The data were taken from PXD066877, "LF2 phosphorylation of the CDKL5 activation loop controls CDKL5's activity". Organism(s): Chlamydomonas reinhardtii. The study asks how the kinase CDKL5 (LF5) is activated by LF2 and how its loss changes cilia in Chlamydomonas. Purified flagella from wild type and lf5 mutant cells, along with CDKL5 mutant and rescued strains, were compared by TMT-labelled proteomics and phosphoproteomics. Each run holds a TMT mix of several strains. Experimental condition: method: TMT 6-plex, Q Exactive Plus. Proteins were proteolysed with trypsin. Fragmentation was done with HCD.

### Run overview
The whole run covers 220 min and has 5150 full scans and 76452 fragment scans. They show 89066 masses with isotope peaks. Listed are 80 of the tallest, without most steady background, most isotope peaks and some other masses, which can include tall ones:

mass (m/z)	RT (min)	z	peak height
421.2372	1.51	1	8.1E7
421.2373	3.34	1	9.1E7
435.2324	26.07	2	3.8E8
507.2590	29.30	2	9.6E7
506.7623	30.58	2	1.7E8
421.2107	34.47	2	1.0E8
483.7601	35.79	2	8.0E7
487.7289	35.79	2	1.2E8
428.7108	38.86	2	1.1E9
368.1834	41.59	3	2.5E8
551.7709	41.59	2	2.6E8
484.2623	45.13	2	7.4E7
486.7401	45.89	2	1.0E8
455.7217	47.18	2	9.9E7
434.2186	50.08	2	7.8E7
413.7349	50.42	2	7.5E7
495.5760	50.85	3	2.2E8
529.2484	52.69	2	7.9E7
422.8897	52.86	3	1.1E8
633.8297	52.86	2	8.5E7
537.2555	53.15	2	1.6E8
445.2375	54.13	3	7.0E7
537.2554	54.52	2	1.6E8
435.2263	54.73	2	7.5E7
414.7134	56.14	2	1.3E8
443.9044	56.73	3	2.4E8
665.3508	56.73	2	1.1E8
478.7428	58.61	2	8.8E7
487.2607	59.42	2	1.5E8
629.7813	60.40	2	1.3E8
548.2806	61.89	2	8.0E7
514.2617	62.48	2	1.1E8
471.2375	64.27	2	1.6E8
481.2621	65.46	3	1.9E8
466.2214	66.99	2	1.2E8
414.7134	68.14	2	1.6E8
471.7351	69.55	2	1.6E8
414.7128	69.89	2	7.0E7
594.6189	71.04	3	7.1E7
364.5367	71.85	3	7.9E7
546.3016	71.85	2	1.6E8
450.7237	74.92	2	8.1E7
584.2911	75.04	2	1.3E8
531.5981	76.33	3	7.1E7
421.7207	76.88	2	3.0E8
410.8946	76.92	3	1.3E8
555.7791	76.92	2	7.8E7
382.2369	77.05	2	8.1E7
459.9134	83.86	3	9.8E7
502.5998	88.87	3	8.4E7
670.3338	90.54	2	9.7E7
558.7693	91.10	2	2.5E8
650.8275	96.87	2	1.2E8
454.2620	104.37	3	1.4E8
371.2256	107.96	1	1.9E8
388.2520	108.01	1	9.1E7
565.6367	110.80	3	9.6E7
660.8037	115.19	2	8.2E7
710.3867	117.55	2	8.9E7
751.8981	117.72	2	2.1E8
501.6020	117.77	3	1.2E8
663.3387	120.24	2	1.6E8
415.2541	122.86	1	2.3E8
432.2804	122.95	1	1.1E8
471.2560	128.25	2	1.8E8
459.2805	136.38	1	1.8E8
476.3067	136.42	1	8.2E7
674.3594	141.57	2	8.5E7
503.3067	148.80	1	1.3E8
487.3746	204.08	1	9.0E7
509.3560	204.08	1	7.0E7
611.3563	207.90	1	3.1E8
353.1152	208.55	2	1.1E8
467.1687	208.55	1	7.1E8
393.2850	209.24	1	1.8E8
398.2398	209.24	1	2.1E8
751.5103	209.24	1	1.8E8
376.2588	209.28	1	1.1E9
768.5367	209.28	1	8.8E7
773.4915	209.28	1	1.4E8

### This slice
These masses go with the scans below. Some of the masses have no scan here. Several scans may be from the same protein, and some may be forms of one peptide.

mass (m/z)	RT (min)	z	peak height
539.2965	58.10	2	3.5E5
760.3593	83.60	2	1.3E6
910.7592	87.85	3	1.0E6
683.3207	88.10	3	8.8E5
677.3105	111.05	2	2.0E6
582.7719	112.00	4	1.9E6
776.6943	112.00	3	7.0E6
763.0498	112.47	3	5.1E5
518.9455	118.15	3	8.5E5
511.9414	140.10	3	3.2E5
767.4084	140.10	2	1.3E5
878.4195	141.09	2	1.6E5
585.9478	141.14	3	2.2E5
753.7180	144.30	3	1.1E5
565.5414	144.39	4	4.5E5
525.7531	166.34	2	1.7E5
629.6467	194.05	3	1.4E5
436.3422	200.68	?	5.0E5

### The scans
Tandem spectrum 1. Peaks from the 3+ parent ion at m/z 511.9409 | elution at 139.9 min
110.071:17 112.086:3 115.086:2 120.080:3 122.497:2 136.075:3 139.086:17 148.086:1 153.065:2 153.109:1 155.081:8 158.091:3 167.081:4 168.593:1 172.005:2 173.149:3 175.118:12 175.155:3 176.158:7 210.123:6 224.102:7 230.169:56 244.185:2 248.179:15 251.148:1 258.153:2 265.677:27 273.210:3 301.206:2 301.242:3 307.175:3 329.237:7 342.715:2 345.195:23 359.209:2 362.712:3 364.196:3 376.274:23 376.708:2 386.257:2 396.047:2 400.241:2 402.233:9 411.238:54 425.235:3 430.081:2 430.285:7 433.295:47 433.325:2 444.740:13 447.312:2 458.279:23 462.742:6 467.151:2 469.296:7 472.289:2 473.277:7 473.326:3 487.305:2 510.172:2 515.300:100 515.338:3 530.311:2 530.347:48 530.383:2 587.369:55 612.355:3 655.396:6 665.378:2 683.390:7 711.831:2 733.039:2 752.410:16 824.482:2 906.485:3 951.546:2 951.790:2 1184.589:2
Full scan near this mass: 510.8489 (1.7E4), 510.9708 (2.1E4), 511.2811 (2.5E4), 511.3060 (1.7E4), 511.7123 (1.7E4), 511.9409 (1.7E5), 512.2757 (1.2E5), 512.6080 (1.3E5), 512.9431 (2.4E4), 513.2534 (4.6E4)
Best match: (tmt)-DLGPAS(ph)PGPGK(tmt)
Confidence: confident, 99%
From: Uncharacterized protein (CHLRE_16g658900v5, A0A2K3CTE7)
Fragment ions: 376.27 (y1); 433.30 (y2); 530.35 (y3); 265.68 (y3 2+); 587.37 (y4); 342.72 (y5 2+); 345.20 (b1); 458.28 (b2); 515.30 (b3); 612.36 (b4); 683.39 (b5); 824.48 (y7-H3PO4); 665.38 (b5-H2O); 752.41 (b6-H3PO4); 906.49 (b8-H3PO4); 430.29 (a2); 487.31 (a3); 655.40 (a5); 155.08 (int. GP); 230.17 (intact tag)

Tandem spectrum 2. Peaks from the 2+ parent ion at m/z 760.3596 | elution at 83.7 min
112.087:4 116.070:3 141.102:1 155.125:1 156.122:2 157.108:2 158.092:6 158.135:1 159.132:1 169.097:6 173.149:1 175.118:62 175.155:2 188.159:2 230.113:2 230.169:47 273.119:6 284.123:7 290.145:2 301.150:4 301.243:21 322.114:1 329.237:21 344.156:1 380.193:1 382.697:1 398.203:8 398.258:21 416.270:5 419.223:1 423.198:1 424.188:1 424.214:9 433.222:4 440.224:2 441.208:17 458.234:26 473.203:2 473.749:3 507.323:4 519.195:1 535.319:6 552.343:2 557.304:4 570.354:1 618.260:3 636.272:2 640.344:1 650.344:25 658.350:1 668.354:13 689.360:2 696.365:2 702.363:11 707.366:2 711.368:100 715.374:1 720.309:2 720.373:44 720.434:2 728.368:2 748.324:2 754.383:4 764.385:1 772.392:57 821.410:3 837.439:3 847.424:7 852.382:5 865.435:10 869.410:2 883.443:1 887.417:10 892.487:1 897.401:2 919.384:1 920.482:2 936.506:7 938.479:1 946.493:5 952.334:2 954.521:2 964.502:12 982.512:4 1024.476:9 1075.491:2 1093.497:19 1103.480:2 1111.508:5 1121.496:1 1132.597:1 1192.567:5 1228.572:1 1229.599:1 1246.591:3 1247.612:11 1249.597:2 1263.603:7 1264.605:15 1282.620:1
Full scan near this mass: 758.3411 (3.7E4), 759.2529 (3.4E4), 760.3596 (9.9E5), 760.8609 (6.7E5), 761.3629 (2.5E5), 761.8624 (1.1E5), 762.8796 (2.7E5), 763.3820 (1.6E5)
Best match: (tmt)-VS(ph)HDGGTVPADR
Confidence: confident, 99%
From: Uncharacterized protein (CHLRE_16g658900v5, A0A2K3CTE7)
Fragment ions: 175.12 (y1); 290.15 (y2); 458.23 (y4); 557.30 (y5); 658.35 (y6); 715.37 (y7); 772.39 (y8); 887.42 (y9); 1024.48 (y10); 329.24 (b1); 748.32 (b4); 157.11 (y1-H2O); 158.09 (y1-NH3); 273.12 (y2-NH3); 344.16 (y3-NH3); 440.22 (y4-H2O); 441.21 (y4-NH3); 640.34 (y6-H2O); 754.38 (y8-H2O); 869.41 (y9-H2O); 1093.50 (y11-H3PO4); 398.26 (b2-H3PO4); 535.32 (b3-H3PO4); 650.34 (b4-H3PO4); 707.37 (b5-H3PO4); 764.39 (b6-H3PO4); 382.70 (b6-H3PO4 2+); 865.44 (b7-H3PO4); 433.22 (b7-H3PO4 2+); 473.20 (b7-H2O 2+); 964.50 (b8-H3PO4); 1132.60 (b10-H3PO4); 1247.61 (b11-H3PO4); 301.24 (a1); 711.37 (p-H3PO4 2+); 141.10 (int. PA-CO); 169.10 (int. PA); 284.12 (int. PAD); 112.09 (immonium R-NH3); 230.17 (intact tag)

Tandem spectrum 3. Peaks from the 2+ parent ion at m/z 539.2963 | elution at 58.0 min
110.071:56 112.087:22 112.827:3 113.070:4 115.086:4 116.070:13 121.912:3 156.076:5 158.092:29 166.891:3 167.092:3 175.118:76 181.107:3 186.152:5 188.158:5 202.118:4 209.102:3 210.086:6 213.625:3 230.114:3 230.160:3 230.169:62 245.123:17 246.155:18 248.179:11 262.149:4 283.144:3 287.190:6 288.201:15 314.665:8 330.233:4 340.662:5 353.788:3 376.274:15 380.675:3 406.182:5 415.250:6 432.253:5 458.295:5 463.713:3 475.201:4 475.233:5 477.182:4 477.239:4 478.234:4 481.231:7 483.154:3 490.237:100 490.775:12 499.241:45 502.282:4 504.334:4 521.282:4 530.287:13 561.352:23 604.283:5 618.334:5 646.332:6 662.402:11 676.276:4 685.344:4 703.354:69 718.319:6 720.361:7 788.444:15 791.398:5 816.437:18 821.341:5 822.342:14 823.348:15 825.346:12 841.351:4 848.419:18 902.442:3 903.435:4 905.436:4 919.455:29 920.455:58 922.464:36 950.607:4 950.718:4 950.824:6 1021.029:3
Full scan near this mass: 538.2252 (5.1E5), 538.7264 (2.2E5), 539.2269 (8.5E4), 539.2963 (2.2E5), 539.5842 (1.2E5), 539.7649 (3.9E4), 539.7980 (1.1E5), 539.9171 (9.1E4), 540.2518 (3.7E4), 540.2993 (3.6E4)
Best match: (tmt)-GAGSGSGLSR
Confidence: confident, 99%
From: Dynein gamma chain, flagellar outer arm (ODA2, Q39575)
Fragment ions: 175.12 (y1); 262.15 (y2); 432.25 (y4); 720.36 (y8); 791.40 (y9); 287.19 (b1); 415.25 (b3); 502.28 (b4); 646.33 (b6); 703.35 (b7); 816.44 (b8); 158.09 (y1-NH3); 245.12 (y2-NH3); 685.34 (b7-H2O); 330.23 (a2); 618.33 (a6); 788.44 (a8); 530.29 (p-H2O 2+); 112.09 (immonium R-NH3); 230.17 (intact tag)

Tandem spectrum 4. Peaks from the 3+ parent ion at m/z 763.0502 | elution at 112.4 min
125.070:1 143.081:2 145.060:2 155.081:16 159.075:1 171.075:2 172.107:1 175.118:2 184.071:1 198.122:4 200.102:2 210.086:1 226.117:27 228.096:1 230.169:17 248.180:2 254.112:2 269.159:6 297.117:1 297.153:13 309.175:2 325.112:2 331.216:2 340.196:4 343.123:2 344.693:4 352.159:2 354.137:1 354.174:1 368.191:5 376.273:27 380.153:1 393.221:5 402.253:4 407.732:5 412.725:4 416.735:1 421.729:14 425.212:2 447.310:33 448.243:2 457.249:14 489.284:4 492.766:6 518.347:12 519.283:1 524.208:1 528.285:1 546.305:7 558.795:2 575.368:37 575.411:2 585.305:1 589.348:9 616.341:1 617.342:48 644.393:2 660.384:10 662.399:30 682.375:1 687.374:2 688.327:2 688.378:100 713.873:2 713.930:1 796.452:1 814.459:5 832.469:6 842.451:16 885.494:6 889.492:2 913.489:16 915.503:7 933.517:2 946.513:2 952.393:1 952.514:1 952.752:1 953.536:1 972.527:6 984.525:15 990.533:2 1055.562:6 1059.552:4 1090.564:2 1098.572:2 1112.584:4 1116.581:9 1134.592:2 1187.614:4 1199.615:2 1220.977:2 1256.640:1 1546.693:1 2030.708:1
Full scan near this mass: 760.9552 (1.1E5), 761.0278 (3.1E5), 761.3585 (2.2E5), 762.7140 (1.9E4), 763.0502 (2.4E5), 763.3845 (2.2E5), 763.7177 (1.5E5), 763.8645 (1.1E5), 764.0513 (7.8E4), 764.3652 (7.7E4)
Best match: (tmt)-TASGAAPGAAAGSGTS(ph)TSGAAK(tmt)
Confidence: leaning, 65%
Alternative assignments: (tmt)-TASGAAPGAAAGSGTST(ph)SGAAK(tmt), doubtful, 30%; (tmt)-TASGAAPGAAAGSGT(ph)STSGAAK(tmt), doubtful, 5%
These differ only in where the modification sits.
From: Uncharacterized protein (CHLRE_16g658900v5, A0A2K3CTE7)
Fragment ions (top candidate): 376.27 (y1); 447.31 (y2); 518.35 (y3); 575.37 (y4); 662.40 (y5); 331.22 (b1); 402.25 (b2); 489.28 (b3); 546.31 (b4); 617.34 (b5); 688.38 (b6); 842.45 (b8); 913.49 (b9); 984.53 (b10); 1055.56 (b11); 1112.58 (b12); 1199.62 (b13); 1256.64 (b14); 644.39 (y5-H2O); 832.47 (y7-H3PO4); 416.74 (y7-H3PO4 2+); 933.52 (y8-H3PO4); 990.53 (y9-H3PO4); 1134.59 (y11-H3PO4); 589.35 (a5); 660.38 (a6); 814.46 (a8); 885.49 (a9); 143.08 (int. AA); 145.06 (int. SG); 155.08 (int. PG); 159.08 (int. AS); 200.10 (int. GAA); 226.12 (int. APG); 297.15 (int. GAAP); 368.19 (int. PGAAA); 425.21 (int. PGAAAG); 230.17 (intact tag)

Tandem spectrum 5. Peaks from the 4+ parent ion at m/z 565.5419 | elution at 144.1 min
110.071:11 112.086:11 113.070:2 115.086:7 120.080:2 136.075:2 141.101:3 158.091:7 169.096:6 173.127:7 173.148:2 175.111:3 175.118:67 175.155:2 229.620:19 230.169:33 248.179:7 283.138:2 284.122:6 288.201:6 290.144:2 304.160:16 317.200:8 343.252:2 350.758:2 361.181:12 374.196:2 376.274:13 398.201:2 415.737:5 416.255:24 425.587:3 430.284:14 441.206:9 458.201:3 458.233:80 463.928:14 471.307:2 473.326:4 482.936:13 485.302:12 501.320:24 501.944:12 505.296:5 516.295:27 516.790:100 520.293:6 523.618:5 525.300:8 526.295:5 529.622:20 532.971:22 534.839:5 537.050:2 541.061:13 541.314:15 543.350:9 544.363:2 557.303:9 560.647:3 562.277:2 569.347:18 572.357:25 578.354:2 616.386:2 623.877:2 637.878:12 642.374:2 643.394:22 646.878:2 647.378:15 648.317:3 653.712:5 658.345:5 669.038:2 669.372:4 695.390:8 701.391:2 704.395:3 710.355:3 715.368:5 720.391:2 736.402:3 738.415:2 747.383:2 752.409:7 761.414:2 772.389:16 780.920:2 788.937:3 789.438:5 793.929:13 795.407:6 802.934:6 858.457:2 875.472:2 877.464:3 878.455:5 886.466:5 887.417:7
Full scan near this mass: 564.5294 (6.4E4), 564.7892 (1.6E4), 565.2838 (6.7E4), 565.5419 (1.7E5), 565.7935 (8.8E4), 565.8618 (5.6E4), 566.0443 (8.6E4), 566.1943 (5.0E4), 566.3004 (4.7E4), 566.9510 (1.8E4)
Relative to scan 2, this peptide measures about 739.43 Da heavier. The peaks in common include that scan's y1, y2, y4, y5, y6, y7, y8 and y9.
Best match: (tmt)-SLAAAVARVS(ph)HDGGTVPADR
Confidence: confident, 99%
From: Uncharacterized protein (CHLRE_16g658900v5, A0A2K3CTE7)
Fragment ions: 175.12 (y1); 290.14 (y2); 361.18 (y3); 458.23 (y4); 229.62 (y4 2+); 557.30 (y5); 658.35 (y6); 715.37 (y7); 772.39 (y8); 887.42 (y9); 648.32 (y19 3+); 317.20 (b1); 430.28 (b2); 501.32 (b3); 572.36 (b4); 643.39 (b5); 485.30 (b8 2+); 534.84 (b9 2+); 158.09 (y1-NH3); 441.21 (y4-NH3); 710.36 (y14-H3PO4 2+); 795.41 (y16-H3PO4 2+); 569.35 (b10-H3PO4 2+); 637.88 (b11-H3PO4 2+); 695.39 (b12-H3PO4 2+); 752.41 (b14-H3PO4 2+); 802.93 (b15-H3PO4 2+); 473.33 (a3); 544.36 (a4); 141.10 (int. PA-CO); 169.10 (int. PA); 284.12 (int. PAD); 110.07 (immonium H); 112.09 (immonium R-NH3); 230.17 (intact tag)

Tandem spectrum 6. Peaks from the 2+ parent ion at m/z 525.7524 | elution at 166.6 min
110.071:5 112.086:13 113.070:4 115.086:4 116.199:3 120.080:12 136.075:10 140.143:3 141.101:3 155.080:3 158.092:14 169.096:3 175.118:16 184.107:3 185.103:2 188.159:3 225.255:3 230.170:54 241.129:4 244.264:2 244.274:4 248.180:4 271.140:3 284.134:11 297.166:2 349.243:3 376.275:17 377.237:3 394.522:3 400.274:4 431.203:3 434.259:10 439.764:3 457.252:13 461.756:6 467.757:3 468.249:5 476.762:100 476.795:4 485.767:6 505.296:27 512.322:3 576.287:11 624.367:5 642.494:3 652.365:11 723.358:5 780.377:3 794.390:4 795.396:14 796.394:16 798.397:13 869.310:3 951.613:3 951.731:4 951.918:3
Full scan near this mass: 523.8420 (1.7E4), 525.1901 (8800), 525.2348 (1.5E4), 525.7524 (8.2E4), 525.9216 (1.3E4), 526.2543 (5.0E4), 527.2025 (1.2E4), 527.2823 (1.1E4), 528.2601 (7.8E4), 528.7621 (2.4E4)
Best match: (tmt)-FGAFGS(ph)R
Confidence: confident, 98%
From: Uncharacterized protein (CHLRE_16g658900v5, A0A2K3CTE7)
Fragment ions: 175.12 (y1); 377.24 (b1); 434.26 (b2); 505.30 (b3); 652.37 (b4); 158.09 (y1-NH3); 576.29 (y6-H3PO4); 349.24 (a1); 624.37 (a4); 476.76 (p-H3PO4 2+); 112.09 (immonium R-NH3); 120.08 (immonium F); 230.17 (intact tag)

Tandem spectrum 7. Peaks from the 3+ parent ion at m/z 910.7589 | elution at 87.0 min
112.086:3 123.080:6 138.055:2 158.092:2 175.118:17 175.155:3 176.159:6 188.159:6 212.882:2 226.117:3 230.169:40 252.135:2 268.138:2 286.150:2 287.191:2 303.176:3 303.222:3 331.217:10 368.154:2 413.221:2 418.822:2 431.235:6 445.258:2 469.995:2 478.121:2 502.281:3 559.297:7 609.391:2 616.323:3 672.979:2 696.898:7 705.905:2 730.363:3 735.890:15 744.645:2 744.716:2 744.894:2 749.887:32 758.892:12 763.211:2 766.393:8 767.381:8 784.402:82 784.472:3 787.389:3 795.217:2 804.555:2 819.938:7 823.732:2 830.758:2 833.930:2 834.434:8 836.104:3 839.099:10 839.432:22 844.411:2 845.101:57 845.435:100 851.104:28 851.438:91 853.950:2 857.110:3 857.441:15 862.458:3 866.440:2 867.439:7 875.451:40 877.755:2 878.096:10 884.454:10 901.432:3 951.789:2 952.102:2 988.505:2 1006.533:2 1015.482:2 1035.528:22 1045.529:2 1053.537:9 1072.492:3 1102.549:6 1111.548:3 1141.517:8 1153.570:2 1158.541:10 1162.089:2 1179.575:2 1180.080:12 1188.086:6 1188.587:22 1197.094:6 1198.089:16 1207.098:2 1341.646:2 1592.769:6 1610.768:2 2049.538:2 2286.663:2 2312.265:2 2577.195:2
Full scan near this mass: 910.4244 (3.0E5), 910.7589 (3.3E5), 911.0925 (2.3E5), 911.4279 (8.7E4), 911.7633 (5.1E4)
Best match: (tmt)-GAGGT(ph)PT(ph)AAK(tmt)GGGGGGGGGGGGGGRGGGR
Confidence: fairly confident, 90%
From: Uncharacterized protein (CHLRE_03g208273v5, A0A2K3DZT2)
Fragment ions: 175.12 (y1); 502.28 (y5); 559.30 (y6); 616.32 (y7); 730.36 (y9); 787.39 (y10); 844.41 (y11); 901.43 (y12); 1015.48 (y14); 1072.49 (y15); 287.19 (b1); 158.09 (y1-NH3); 866.44 (b17-H3PO4 2+); 878.10 (p-H3PO4 3+); 112.09 (immonium R-NH3); 230.17 (intact tag)

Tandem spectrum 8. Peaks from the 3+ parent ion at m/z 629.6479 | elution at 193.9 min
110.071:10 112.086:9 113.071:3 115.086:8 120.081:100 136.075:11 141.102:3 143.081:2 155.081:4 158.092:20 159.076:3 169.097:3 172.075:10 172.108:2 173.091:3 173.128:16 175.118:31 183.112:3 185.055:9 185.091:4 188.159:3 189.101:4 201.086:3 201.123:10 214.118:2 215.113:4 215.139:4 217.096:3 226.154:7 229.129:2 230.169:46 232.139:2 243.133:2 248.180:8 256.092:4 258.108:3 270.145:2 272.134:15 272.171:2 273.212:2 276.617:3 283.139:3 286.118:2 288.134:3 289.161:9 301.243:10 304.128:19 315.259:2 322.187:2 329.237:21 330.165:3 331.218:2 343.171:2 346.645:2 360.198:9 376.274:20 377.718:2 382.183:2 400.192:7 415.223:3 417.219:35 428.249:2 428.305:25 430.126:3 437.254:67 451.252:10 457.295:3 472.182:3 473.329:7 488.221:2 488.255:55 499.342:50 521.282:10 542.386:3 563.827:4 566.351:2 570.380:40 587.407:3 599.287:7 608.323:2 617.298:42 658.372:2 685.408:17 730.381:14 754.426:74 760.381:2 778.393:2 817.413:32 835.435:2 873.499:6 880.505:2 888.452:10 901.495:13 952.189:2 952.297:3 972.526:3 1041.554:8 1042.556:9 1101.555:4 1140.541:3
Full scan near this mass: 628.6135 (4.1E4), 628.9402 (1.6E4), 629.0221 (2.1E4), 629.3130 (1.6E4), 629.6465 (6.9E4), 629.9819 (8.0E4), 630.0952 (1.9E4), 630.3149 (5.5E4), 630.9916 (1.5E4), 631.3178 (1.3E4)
Best match: (tmt)-VVAADS(ph)FASLEAGAGGR
Confidence: confident, 99%
From: Uncharacterized protein (CHLRE_16g658900v5, A0A2K3CTE7)
Fragment ions: 175.12 (y1); 232.14 (y2); 289.16 (y3); 360.20 (y4); 417.22 (y5); 488.26 (y6); 617.30 (y7); 730.38 (y8); 817.41 (y9); 888.45 (y10); 329.24 (b1); 428.31 (b2); 499.34 (b3); 570.38 (b4); 685.41 (b5); 158.09 (y1-NH3); 215.11 (y2-NH3); 272.13 (y3-NH3); 343.17 (y4-NH3); 400.19 (y5-NH3); 599.29 (y7-H2O); 754.43 (b6-H3PO4); 901.50 (b7-H3PO4); 972.53 (b8-H3PO4); 301.24 (a1); 542.39 (a4); 115.09 (int. AA-CO); 143.08 (int. AA); 159.08 (int. AS); 173.09 (int. EA-CO); 173.13 (int. SL-CO); 183.11 (int. SL-H2O); 201.09 (int. EA); 201.12 (int. SL); 215.14 (int. LE-CO); 243.13 (int. LE); 258.11 (int. AAD); 330.17 (int. SLE); 112.09 (immonium R-NH3); 120.08 (immonium F); 230.17 (intact tag)

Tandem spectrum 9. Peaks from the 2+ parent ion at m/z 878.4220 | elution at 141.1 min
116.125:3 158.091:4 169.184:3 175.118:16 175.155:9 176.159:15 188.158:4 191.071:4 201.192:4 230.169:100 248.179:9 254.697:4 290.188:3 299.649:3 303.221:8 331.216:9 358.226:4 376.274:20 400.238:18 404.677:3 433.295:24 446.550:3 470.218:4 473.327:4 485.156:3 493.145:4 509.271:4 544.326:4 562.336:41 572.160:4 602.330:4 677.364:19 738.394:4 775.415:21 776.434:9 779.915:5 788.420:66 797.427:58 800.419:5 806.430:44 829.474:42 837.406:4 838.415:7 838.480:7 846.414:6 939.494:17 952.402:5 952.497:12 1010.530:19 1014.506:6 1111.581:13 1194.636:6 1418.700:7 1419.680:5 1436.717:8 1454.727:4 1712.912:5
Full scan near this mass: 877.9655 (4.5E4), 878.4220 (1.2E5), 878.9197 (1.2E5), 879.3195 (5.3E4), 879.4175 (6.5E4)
Best match: (tmt)-TS(ph)M(ox)TAYVDEGK(tmt)
Confidence: fairly confident, 95%
From: Ysc84 actin-binding domain-containing protein (CHLRE_12g541600v5, A8IYW5)
Fragment ions: 376.27 (y1); 433.30 (y2); 562.34 (y3); 677.36 (y4); 776.43 (y5); 939.49 (y6); 1010.53 (y7); 1111.58 (y8); 331.22 (b1); 544.33 (y3-H2O); 400.24 (b2-H3PO4); 303.22 (a1); 470.22 (a2); 846.41 (p-CH4SO 2+); 230.17 (intact tag)

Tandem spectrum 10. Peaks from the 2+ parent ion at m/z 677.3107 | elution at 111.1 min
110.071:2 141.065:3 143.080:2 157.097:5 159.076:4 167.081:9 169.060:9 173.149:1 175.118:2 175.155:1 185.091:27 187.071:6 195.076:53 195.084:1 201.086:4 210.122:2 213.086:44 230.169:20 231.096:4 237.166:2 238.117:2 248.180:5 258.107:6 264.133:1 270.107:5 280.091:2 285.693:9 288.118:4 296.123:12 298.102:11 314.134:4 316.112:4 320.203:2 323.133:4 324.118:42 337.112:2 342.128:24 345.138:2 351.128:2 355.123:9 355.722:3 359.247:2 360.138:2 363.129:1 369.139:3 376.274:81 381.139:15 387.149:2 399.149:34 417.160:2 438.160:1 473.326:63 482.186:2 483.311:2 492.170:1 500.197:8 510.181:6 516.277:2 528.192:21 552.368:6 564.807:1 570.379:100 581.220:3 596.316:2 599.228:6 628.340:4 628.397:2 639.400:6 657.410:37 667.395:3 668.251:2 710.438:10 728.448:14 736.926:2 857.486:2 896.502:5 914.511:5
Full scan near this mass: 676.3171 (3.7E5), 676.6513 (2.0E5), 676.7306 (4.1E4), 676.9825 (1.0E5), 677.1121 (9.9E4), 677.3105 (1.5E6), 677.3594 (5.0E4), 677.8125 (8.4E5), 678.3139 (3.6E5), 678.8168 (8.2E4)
Best match: (ac)-ST(ph)EGEASPPK(tmt)
Confidence: fairly confident, 85%
Alternative assignments: (ac)-S(ph)TEGEASPPK(tmt), doubtful, 15%
These differ only in where the modification sits.
From: Uncharacterized protein (CHLRE_16g658900v5, A0A2K3CTE7)
Fragment ions (top candidate): 376.27 (y1); 473.33 (y2); 570.38 (y3); 657.41 (y4); 728.45 (y5); 857.49 (y6); 914.51 (y7); 359.25 (y1-NH3); 552.37 (y3-H2O); 639.40 (y4-H2O); 710.44 (y5-H2O); 355.72 (y5-H2O 2+); 896.50 (y7-H2O); 213.09 (b2-H3PO4); 342.13 (b3-H3PO4); 399.15 (b4-H3PO4); 528.19 (b5-H3PO4); 599.23 (b6-H3PO4); 141.07 (int. AS-H2O); 157.10 (int. SP-CO); 159.08 (int. AS); 167.08 (int. SP-H2O); 169.06 (int. EG-H2O); 185.09 (int. SP); 187.07 (int. EG); 201.09 (int. EA); 258.11 (int. GEA); 270.11 (int. EAS-H2O); 288.12 (int. EAS); 298.10 (int. EGE-H2O); 316.11 (int. EGE); 345.14 (int. GEAS); 387.15 (int. EGEA); 230.17 (intact tag)

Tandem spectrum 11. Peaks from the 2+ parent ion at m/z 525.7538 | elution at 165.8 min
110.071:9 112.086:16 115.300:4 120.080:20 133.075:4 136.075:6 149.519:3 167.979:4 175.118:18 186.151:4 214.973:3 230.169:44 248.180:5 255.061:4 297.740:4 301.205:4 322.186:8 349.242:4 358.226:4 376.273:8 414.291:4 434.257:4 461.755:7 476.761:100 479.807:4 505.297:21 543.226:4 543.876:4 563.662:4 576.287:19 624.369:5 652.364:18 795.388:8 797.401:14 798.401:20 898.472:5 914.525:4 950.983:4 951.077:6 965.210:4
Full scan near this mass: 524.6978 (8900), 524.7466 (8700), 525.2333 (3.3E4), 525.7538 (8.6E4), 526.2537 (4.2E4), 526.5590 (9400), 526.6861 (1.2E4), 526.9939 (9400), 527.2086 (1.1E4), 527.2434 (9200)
The same precursor as scan 6. The peaks in common include scan 6's b2, b3, b4 and y1.
Best match: (tmt)-FGAFGS(ph)R
Confidence: confident, 98%
From: Uncharacterized protein (CHLRE_16g658900v5, A0A2K3CTE7)
Fragment ions: 175.12 (y1); 434.26 (b2); 505.30 (b3); 652.36 (b4); 576.29 (y6-H3PO4); 349.24 (a1); 624.37 (a4); 476.76 (p-H3PO4 2+); 112.09 (immonium R-NH3); 120.08 (immonium F); 230.17 (intact tag)

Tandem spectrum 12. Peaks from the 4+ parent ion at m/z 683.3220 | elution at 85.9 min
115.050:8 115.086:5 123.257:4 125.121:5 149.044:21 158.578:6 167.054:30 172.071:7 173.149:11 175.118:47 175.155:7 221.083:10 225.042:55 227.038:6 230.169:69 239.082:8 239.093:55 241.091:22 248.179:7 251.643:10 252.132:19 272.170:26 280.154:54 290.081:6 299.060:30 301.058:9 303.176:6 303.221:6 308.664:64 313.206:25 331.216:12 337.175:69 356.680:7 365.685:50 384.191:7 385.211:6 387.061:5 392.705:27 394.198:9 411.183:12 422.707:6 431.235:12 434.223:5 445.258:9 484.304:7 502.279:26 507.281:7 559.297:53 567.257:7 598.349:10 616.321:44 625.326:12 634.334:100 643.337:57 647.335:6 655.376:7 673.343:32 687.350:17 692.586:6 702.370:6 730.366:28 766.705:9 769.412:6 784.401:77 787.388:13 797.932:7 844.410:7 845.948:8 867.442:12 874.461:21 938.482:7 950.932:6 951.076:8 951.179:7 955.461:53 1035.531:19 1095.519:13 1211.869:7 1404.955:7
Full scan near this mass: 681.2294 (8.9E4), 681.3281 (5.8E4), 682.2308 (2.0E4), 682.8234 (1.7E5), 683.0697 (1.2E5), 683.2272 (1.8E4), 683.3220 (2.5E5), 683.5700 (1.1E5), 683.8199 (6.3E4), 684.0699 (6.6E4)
Same neutral mass as scan 7, in a different charge state. Recurring here: that scan's y1, y5, y6, y7, y9, y10 and y11.
Best match: (tmt)-GAGGT(ph)PT(ph)AAK(tmt)GGGGGGGGGGGGGGRGGGR
Confidence: tentative, 60%
Alternative assignments: (tmt)-S(ph)DDAALEVLTAVYGGGGGGGGGGGGGRR with an M+1 precursor, doubtful, 25%
Another sequence also explains some of the peaks.
From: Uncharacterized protein (CHLRE_03g208273v5, A0A2K3DZT2), if the peptide is right
Fragment ions (top candidate): 175.12 (y1); 502.28 (y5); 251.64 (y5 2+); 559.30 (y6); 280.15 (y6 2+); 616.32 (y7); 308.66 (y7 2+); 673.34 (y8); 337.18 (y8 2+); 730.37 (y9); 365.69 (y9 2+); 787.39 (y10); 394.20 (y10 2+); 844.41 (y11); 422.71 (y11 2+); 172.07 (int. GGG); 230.17 (intact tag)

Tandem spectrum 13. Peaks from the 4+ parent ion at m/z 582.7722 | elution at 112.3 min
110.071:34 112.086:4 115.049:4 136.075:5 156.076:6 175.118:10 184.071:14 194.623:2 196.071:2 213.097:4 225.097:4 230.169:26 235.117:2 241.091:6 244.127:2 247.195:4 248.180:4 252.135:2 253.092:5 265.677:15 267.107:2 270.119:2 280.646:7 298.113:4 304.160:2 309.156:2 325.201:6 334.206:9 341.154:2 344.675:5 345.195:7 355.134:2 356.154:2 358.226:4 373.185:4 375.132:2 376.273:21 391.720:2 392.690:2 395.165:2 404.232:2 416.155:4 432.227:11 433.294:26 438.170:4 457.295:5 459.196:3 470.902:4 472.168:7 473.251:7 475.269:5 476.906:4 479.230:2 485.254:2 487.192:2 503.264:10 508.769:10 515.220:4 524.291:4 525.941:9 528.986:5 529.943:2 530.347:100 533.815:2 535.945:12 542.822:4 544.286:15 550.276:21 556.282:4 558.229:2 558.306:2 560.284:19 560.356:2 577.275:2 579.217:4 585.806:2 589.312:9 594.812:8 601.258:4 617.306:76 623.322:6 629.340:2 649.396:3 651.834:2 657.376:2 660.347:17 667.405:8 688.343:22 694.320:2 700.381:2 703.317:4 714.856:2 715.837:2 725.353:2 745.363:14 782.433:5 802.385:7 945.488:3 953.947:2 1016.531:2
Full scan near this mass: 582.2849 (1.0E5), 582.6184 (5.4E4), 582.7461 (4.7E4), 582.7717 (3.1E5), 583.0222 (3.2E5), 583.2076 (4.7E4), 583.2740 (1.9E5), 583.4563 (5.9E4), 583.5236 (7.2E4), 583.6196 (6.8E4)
Best match: (tmt)-DSAGGAGGGS(ph)GGTAAYDHPGK(tmt)
Confidence: confident, 98%
From: Uncharacterized protein (CHLRE_16g658900v5, A0A2K3CTE7)
Fragment ions: 376.27 (y1); 433.29 (y2); 530.35 (y3); 265.68 (y3 2+); 667.41 (y4); 334.21 (y4 2+); 782.43 (y5); 391.72 (y5 2+); 945.49 (y6); 473.25 (y6 2+); 1016.53 (y7); 508.77 (y7 2+); 544.29 (y8 2+); 594.81 (y9 2+); 623.32 (y10 2+); 651.83 (y11 2+); 345.20 (b1); 432.23 (b2); 503.26 (b3); 560.28 (b4); 617.31 (b5); 688.34 (b6); 745.36 (b7); 802.39 (b8); 649.40 (y4-H2O); 585.81 (y9-H2O 2+); 714.86 (y13-H3PO4 2+); 485.25 (b3-H2O); 404.23 (a2); 475.27 (a3); 589.31 (a5); 660.35 (a6); 115.05 (int. GG); 225.10 (int. DH-CO); 235.12 (int. HP); 244.13 (int. TAA); 253.09 (int. DH); 416.16 (int. YDH); 487.19 (int. AYDH); 110.07 (immonium H); 136.08 (immonium Y); 230.17 (intact tag)

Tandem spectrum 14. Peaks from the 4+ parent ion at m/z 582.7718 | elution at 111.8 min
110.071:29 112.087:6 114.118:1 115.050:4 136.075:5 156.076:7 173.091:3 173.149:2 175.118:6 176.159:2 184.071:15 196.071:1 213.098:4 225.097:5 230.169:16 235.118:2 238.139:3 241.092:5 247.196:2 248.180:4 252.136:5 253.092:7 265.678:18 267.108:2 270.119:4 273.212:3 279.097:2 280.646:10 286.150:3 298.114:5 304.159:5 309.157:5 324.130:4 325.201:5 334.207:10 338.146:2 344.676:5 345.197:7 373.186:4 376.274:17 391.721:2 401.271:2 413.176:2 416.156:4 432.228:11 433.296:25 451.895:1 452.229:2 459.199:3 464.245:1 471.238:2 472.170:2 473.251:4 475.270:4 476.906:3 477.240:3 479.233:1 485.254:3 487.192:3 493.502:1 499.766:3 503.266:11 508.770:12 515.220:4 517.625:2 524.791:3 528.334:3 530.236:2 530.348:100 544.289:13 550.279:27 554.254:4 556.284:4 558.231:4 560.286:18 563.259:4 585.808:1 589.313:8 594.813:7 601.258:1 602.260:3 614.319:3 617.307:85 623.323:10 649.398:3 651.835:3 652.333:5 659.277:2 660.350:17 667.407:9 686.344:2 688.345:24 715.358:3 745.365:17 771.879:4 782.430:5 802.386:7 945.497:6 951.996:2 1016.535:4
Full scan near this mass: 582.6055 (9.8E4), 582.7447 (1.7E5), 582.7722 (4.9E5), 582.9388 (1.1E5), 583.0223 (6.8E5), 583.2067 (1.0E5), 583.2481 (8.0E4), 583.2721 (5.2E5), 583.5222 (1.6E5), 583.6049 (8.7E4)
Same precursor as scan 13. The peaks in common include that scan's y6, y6 2+, y7, y7 2+, y8 2+, y9 2+, y10 2+ and y11 2+.
Best match: (tmt)-DSAGGAGGGS(ph)GGTAAYDHPGK(tmt)
Confidence: fairly confident, 95%
From: Uncharacterized protein (CHLRE_16g658900v5, A0A2K3CTE7)
Fragment ions: 376.27 (y1); 433.30 (y2); 530.35 (y3); 265.68 (y3 2+); 667.41 (y4); 334.21 (y4 2+); 782.43 (y5); 391.72 (y5 2+); 945.50 (y6); 473.25 (y6 2+); 1016.54 (y7); 508.77 (y7 2+); 544.29 (y8 2+); 594.81 (y9 2+); 623.32 (y10 2+); 651.84 (y11 2+); 345.20 (b1); 432.23 (b2); 503.27 (b3); 560.29 (b4); 617.31 (b5); 688.35 (b6); 745.37 (b7); 802.39 (b8); 649.40 (y4-H2O); 464.25 (y6-H2O 2+); 499.77 (y7-H2O 2+); 585.81 (y9-H2O 2+); 614.32 (y10-H2O 2+); 686.34 (y12-H3PO4 2+); 771.88 (y15-H3PO4 2+); 485.25 (b3-H2O); 475.27 (a3); 589.31 (a5); 660.35 (a6); 115.05 (int. GG); 173.09 (int. TA); 225.10 (int. DH-CO); 235.12 (int. HP); 253.09 (int. DH); 279.10 (int. YD); 416.16 (int. YDH); 487.19 (int. AYDH); 110.07 (immonium H); 136.08 (immonium Y); 230.17 (intact tag)

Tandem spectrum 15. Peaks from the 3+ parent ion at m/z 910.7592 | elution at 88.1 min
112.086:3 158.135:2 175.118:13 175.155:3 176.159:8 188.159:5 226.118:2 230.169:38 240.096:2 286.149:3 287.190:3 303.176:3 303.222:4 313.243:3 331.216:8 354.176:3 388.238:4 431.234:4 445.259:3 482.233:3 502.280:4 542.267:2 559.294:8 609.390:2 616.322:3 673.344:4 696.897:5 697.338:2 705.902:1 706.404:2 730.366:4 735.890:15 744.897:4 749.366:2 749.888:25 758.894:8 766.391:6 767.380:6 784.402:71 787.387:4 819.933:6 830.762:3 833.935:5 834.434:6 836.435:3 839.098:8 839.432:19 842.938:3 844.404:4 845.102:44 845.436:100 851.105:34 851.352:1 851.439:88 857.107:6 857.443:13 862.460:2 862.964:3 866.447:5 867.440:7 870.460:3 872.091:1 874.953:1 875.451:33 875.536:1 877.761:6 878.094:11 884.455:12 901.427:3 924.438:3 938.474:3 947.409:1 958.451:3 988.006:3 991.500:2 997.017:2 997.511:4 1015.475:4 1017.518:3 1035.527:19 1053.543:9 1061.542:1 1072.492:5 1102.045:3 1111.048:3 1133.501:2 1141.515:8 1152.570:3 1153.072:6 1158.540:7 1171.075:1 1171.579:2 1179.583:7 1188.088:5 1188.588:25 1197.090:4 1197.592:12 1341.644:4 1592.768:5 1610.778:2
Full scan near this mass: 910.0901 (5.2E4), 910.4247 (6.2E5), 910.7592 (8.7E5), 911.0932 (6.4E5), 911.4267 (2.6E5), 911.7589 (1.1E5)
Same precursor as scan 7. The peaks in common include scan 7's y5, y7, y9, y10, y11, y12, y14 and y15.
Best match: (tmt)-GAGGT(ph)PT(ph)AAK(tmt)GGGGGGGGGGGGGGRGGGR
Confidence: fairly confident, 90%
From: Uncharacterized protein (CHLRE_03g208273v5, A0A2K3DZT2)
Fragment ions: 175.12 (y1); 502.28 (y5); 616.32 (y7); 673.34 (y8); 730.37 (y9); 787.39 (y10); 844.40 (y11); 901.43 (y12); 958.45 (y13); 1015.48 (y14); 1072.49 (y15); 287.19 (b1); 878.09 (p-H3PO4 3+); 112.09 (immonium R-NH3); 230.17 (intact tag)

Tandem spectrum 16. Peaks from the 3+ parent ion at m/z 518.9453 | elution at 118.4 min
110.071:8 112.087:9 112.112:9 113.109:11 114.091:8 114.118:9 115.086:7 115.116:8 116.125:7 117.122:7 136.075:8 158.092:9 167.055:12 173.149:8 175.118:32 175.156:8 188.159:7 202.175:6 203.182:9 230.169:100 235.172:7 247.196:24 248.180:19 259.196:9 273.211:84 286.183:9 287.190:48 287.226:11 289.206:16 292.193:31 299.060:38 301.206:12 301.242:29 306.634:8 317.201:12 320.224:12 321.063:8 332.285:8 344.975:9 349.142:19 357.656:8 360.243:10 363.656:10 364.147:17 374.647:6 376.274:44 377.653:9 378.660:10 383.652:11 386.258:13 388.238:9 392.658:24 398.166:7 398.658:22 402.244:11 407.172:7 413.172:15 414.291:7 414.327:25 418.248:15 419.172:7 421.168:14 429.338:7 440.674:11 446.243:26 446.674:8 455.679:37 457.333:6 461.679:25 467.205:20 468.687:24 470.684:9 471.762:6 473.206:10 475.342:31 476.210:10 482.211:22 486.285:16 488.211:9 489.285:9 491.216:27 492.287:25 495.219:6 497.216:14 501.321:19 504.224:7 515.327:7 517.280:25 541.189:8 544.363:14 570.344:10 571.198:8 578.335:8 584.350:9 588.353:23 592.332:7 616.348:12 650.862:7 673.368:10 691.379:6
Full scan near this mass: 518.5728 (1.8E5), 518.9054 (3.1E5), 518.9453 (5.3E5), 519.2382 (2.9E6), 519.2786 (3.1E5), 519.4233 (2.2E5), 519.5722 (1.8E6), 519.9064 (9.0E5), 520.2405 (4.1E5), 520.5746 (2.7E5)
Best match: (tmt)-AISSERS(ph)IGAVR
Confidence: confident, 98%
From: Uncharacterized protein (CHLRE_16g658900v5, A0A2K3CTE7)
Fragment ions: 175.12 (y1); 402.24 (y4); 515.33 (y5); 301.21 (b1); 414.29 (b2); 501.32 (b3); 588.35 (b4); 158.09 (y1-NH3); 584.35 (y6-H3PO4); 570.34 (b4-H2O); 471.76 (b7-H3PO4 2+); 592.33 (b10-H3PO4 2+); 273.21 (a1); 486.29 (p-H3PO4 3+); 112.09 (immonium R-NH3); 230.17 (intact tag)

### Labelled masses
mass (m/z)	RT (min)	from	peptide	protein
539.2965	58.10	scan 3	(tmt)-GAGSGSGLSR	ODA2
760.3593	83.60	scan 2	(tmt)-VS(ph)HDGGTVPADR	Uncharacterized protein (A0A2K3CTE7)
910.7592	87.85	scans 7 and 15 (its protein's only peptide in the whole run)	(tmt)-GAGGT(ph)PT(ph)AAK(tmt)GGGGGGGGGGGGGGRGGGR	Uncharacterized protein (A0A2K3DZT2) (rests on one peptide)
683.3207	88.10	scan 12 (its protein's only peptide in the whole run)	(tmt)-GAGGT(ph)PT(ph)AAK(tmt)GGGGGGGGGGGGGGRGGGR (uncertain)	Uncharacterized protein (A0A2K3DZT2), if the peptide is right (rests on one peptide)
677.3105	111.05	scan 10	(ac)-ST(ph)EGEASPPK(tmt) (site uncertain)	Uncharacterized protein (A0A2K3CTE7)
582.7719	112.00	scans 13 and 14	(tmt)-DSAGGAGGGS(ph)GGTAAYDHPGK(tmt)	Uncharacterized protein (A0A2K3CTE7)
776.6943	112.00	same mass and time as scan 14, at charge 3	(tmt)-DSAGGAGGGS(ph)GGTAAYDHPGK(tmt)	Uncharacterized protein (A0A2K3CTE7)
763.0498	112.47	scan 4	(tmt)-TASGAAPGAAAGSGTS(ph)TSGAAK(tmt) (site uncertain)	Uncharacterized protein (A0A2K3CTE7)
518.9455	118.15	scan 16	(tmt)-AISSERS(ph)IGAVR	Uncharacterized protein (A0A2K3CTE7)
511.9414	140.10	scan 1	(tmt)-DLGPAS(ph)PGPGK(tmt)	Uncharacterized protein (A0A2K3CTE7)
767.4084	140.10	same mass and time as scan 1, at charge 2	(tmt)-DLGPAS(ph)PGPGK(tmt)	Uncharacterized protein (A0A2K3CTE7)
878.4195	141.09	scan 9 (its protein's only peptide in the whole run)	(tmt)-TS(ph)M(ox)TAYVDEGK(tmt)	Ysc84 actin-binding domain-containing protein (A8IYW5) (rests on one peptide)
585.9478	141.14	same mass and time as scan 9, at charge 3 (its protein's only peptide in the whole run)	(tmt)-TS(ph)M(ox)TAYVDEGK(tmt)	Ysc84 actin-binding domain-containing protein (A8IYW5) (rests on one peptide)
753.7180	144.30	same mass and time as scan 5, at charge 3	(tmt)-SLAAAVARVS(ph)HDGGTVPADR	Uncharacterized protein (A0A2K3CTE7)
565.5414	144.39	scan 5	(tmt)-SLAAAVARVS(ph)HDGGTVPADR	Uncharacterized protein (A0A2K3CTE7)
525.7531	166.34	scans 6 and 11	(tmt)-FGAFGS(ph)R	Uncharacterized protein (A0A2K3CTE7)
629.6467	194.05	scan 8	(tmt)-VVAADS(ph)FASLEAGAGGR	Uncharacterized protein (A0A2K3CTE7)
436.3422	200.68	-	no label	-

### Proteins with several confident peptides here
- Scans 1, 2, 4, 5, 6, 8, 10, 11, 13, 14 and 16: 9 peptides of Uncharacterized protein (CHLRE_16g658900v5, A0A2K3CTE7). These scans cover residues 2-23, 287-303, 589-621, 923-942, 1107-1113 and 1185-1205 of its 2068 residues.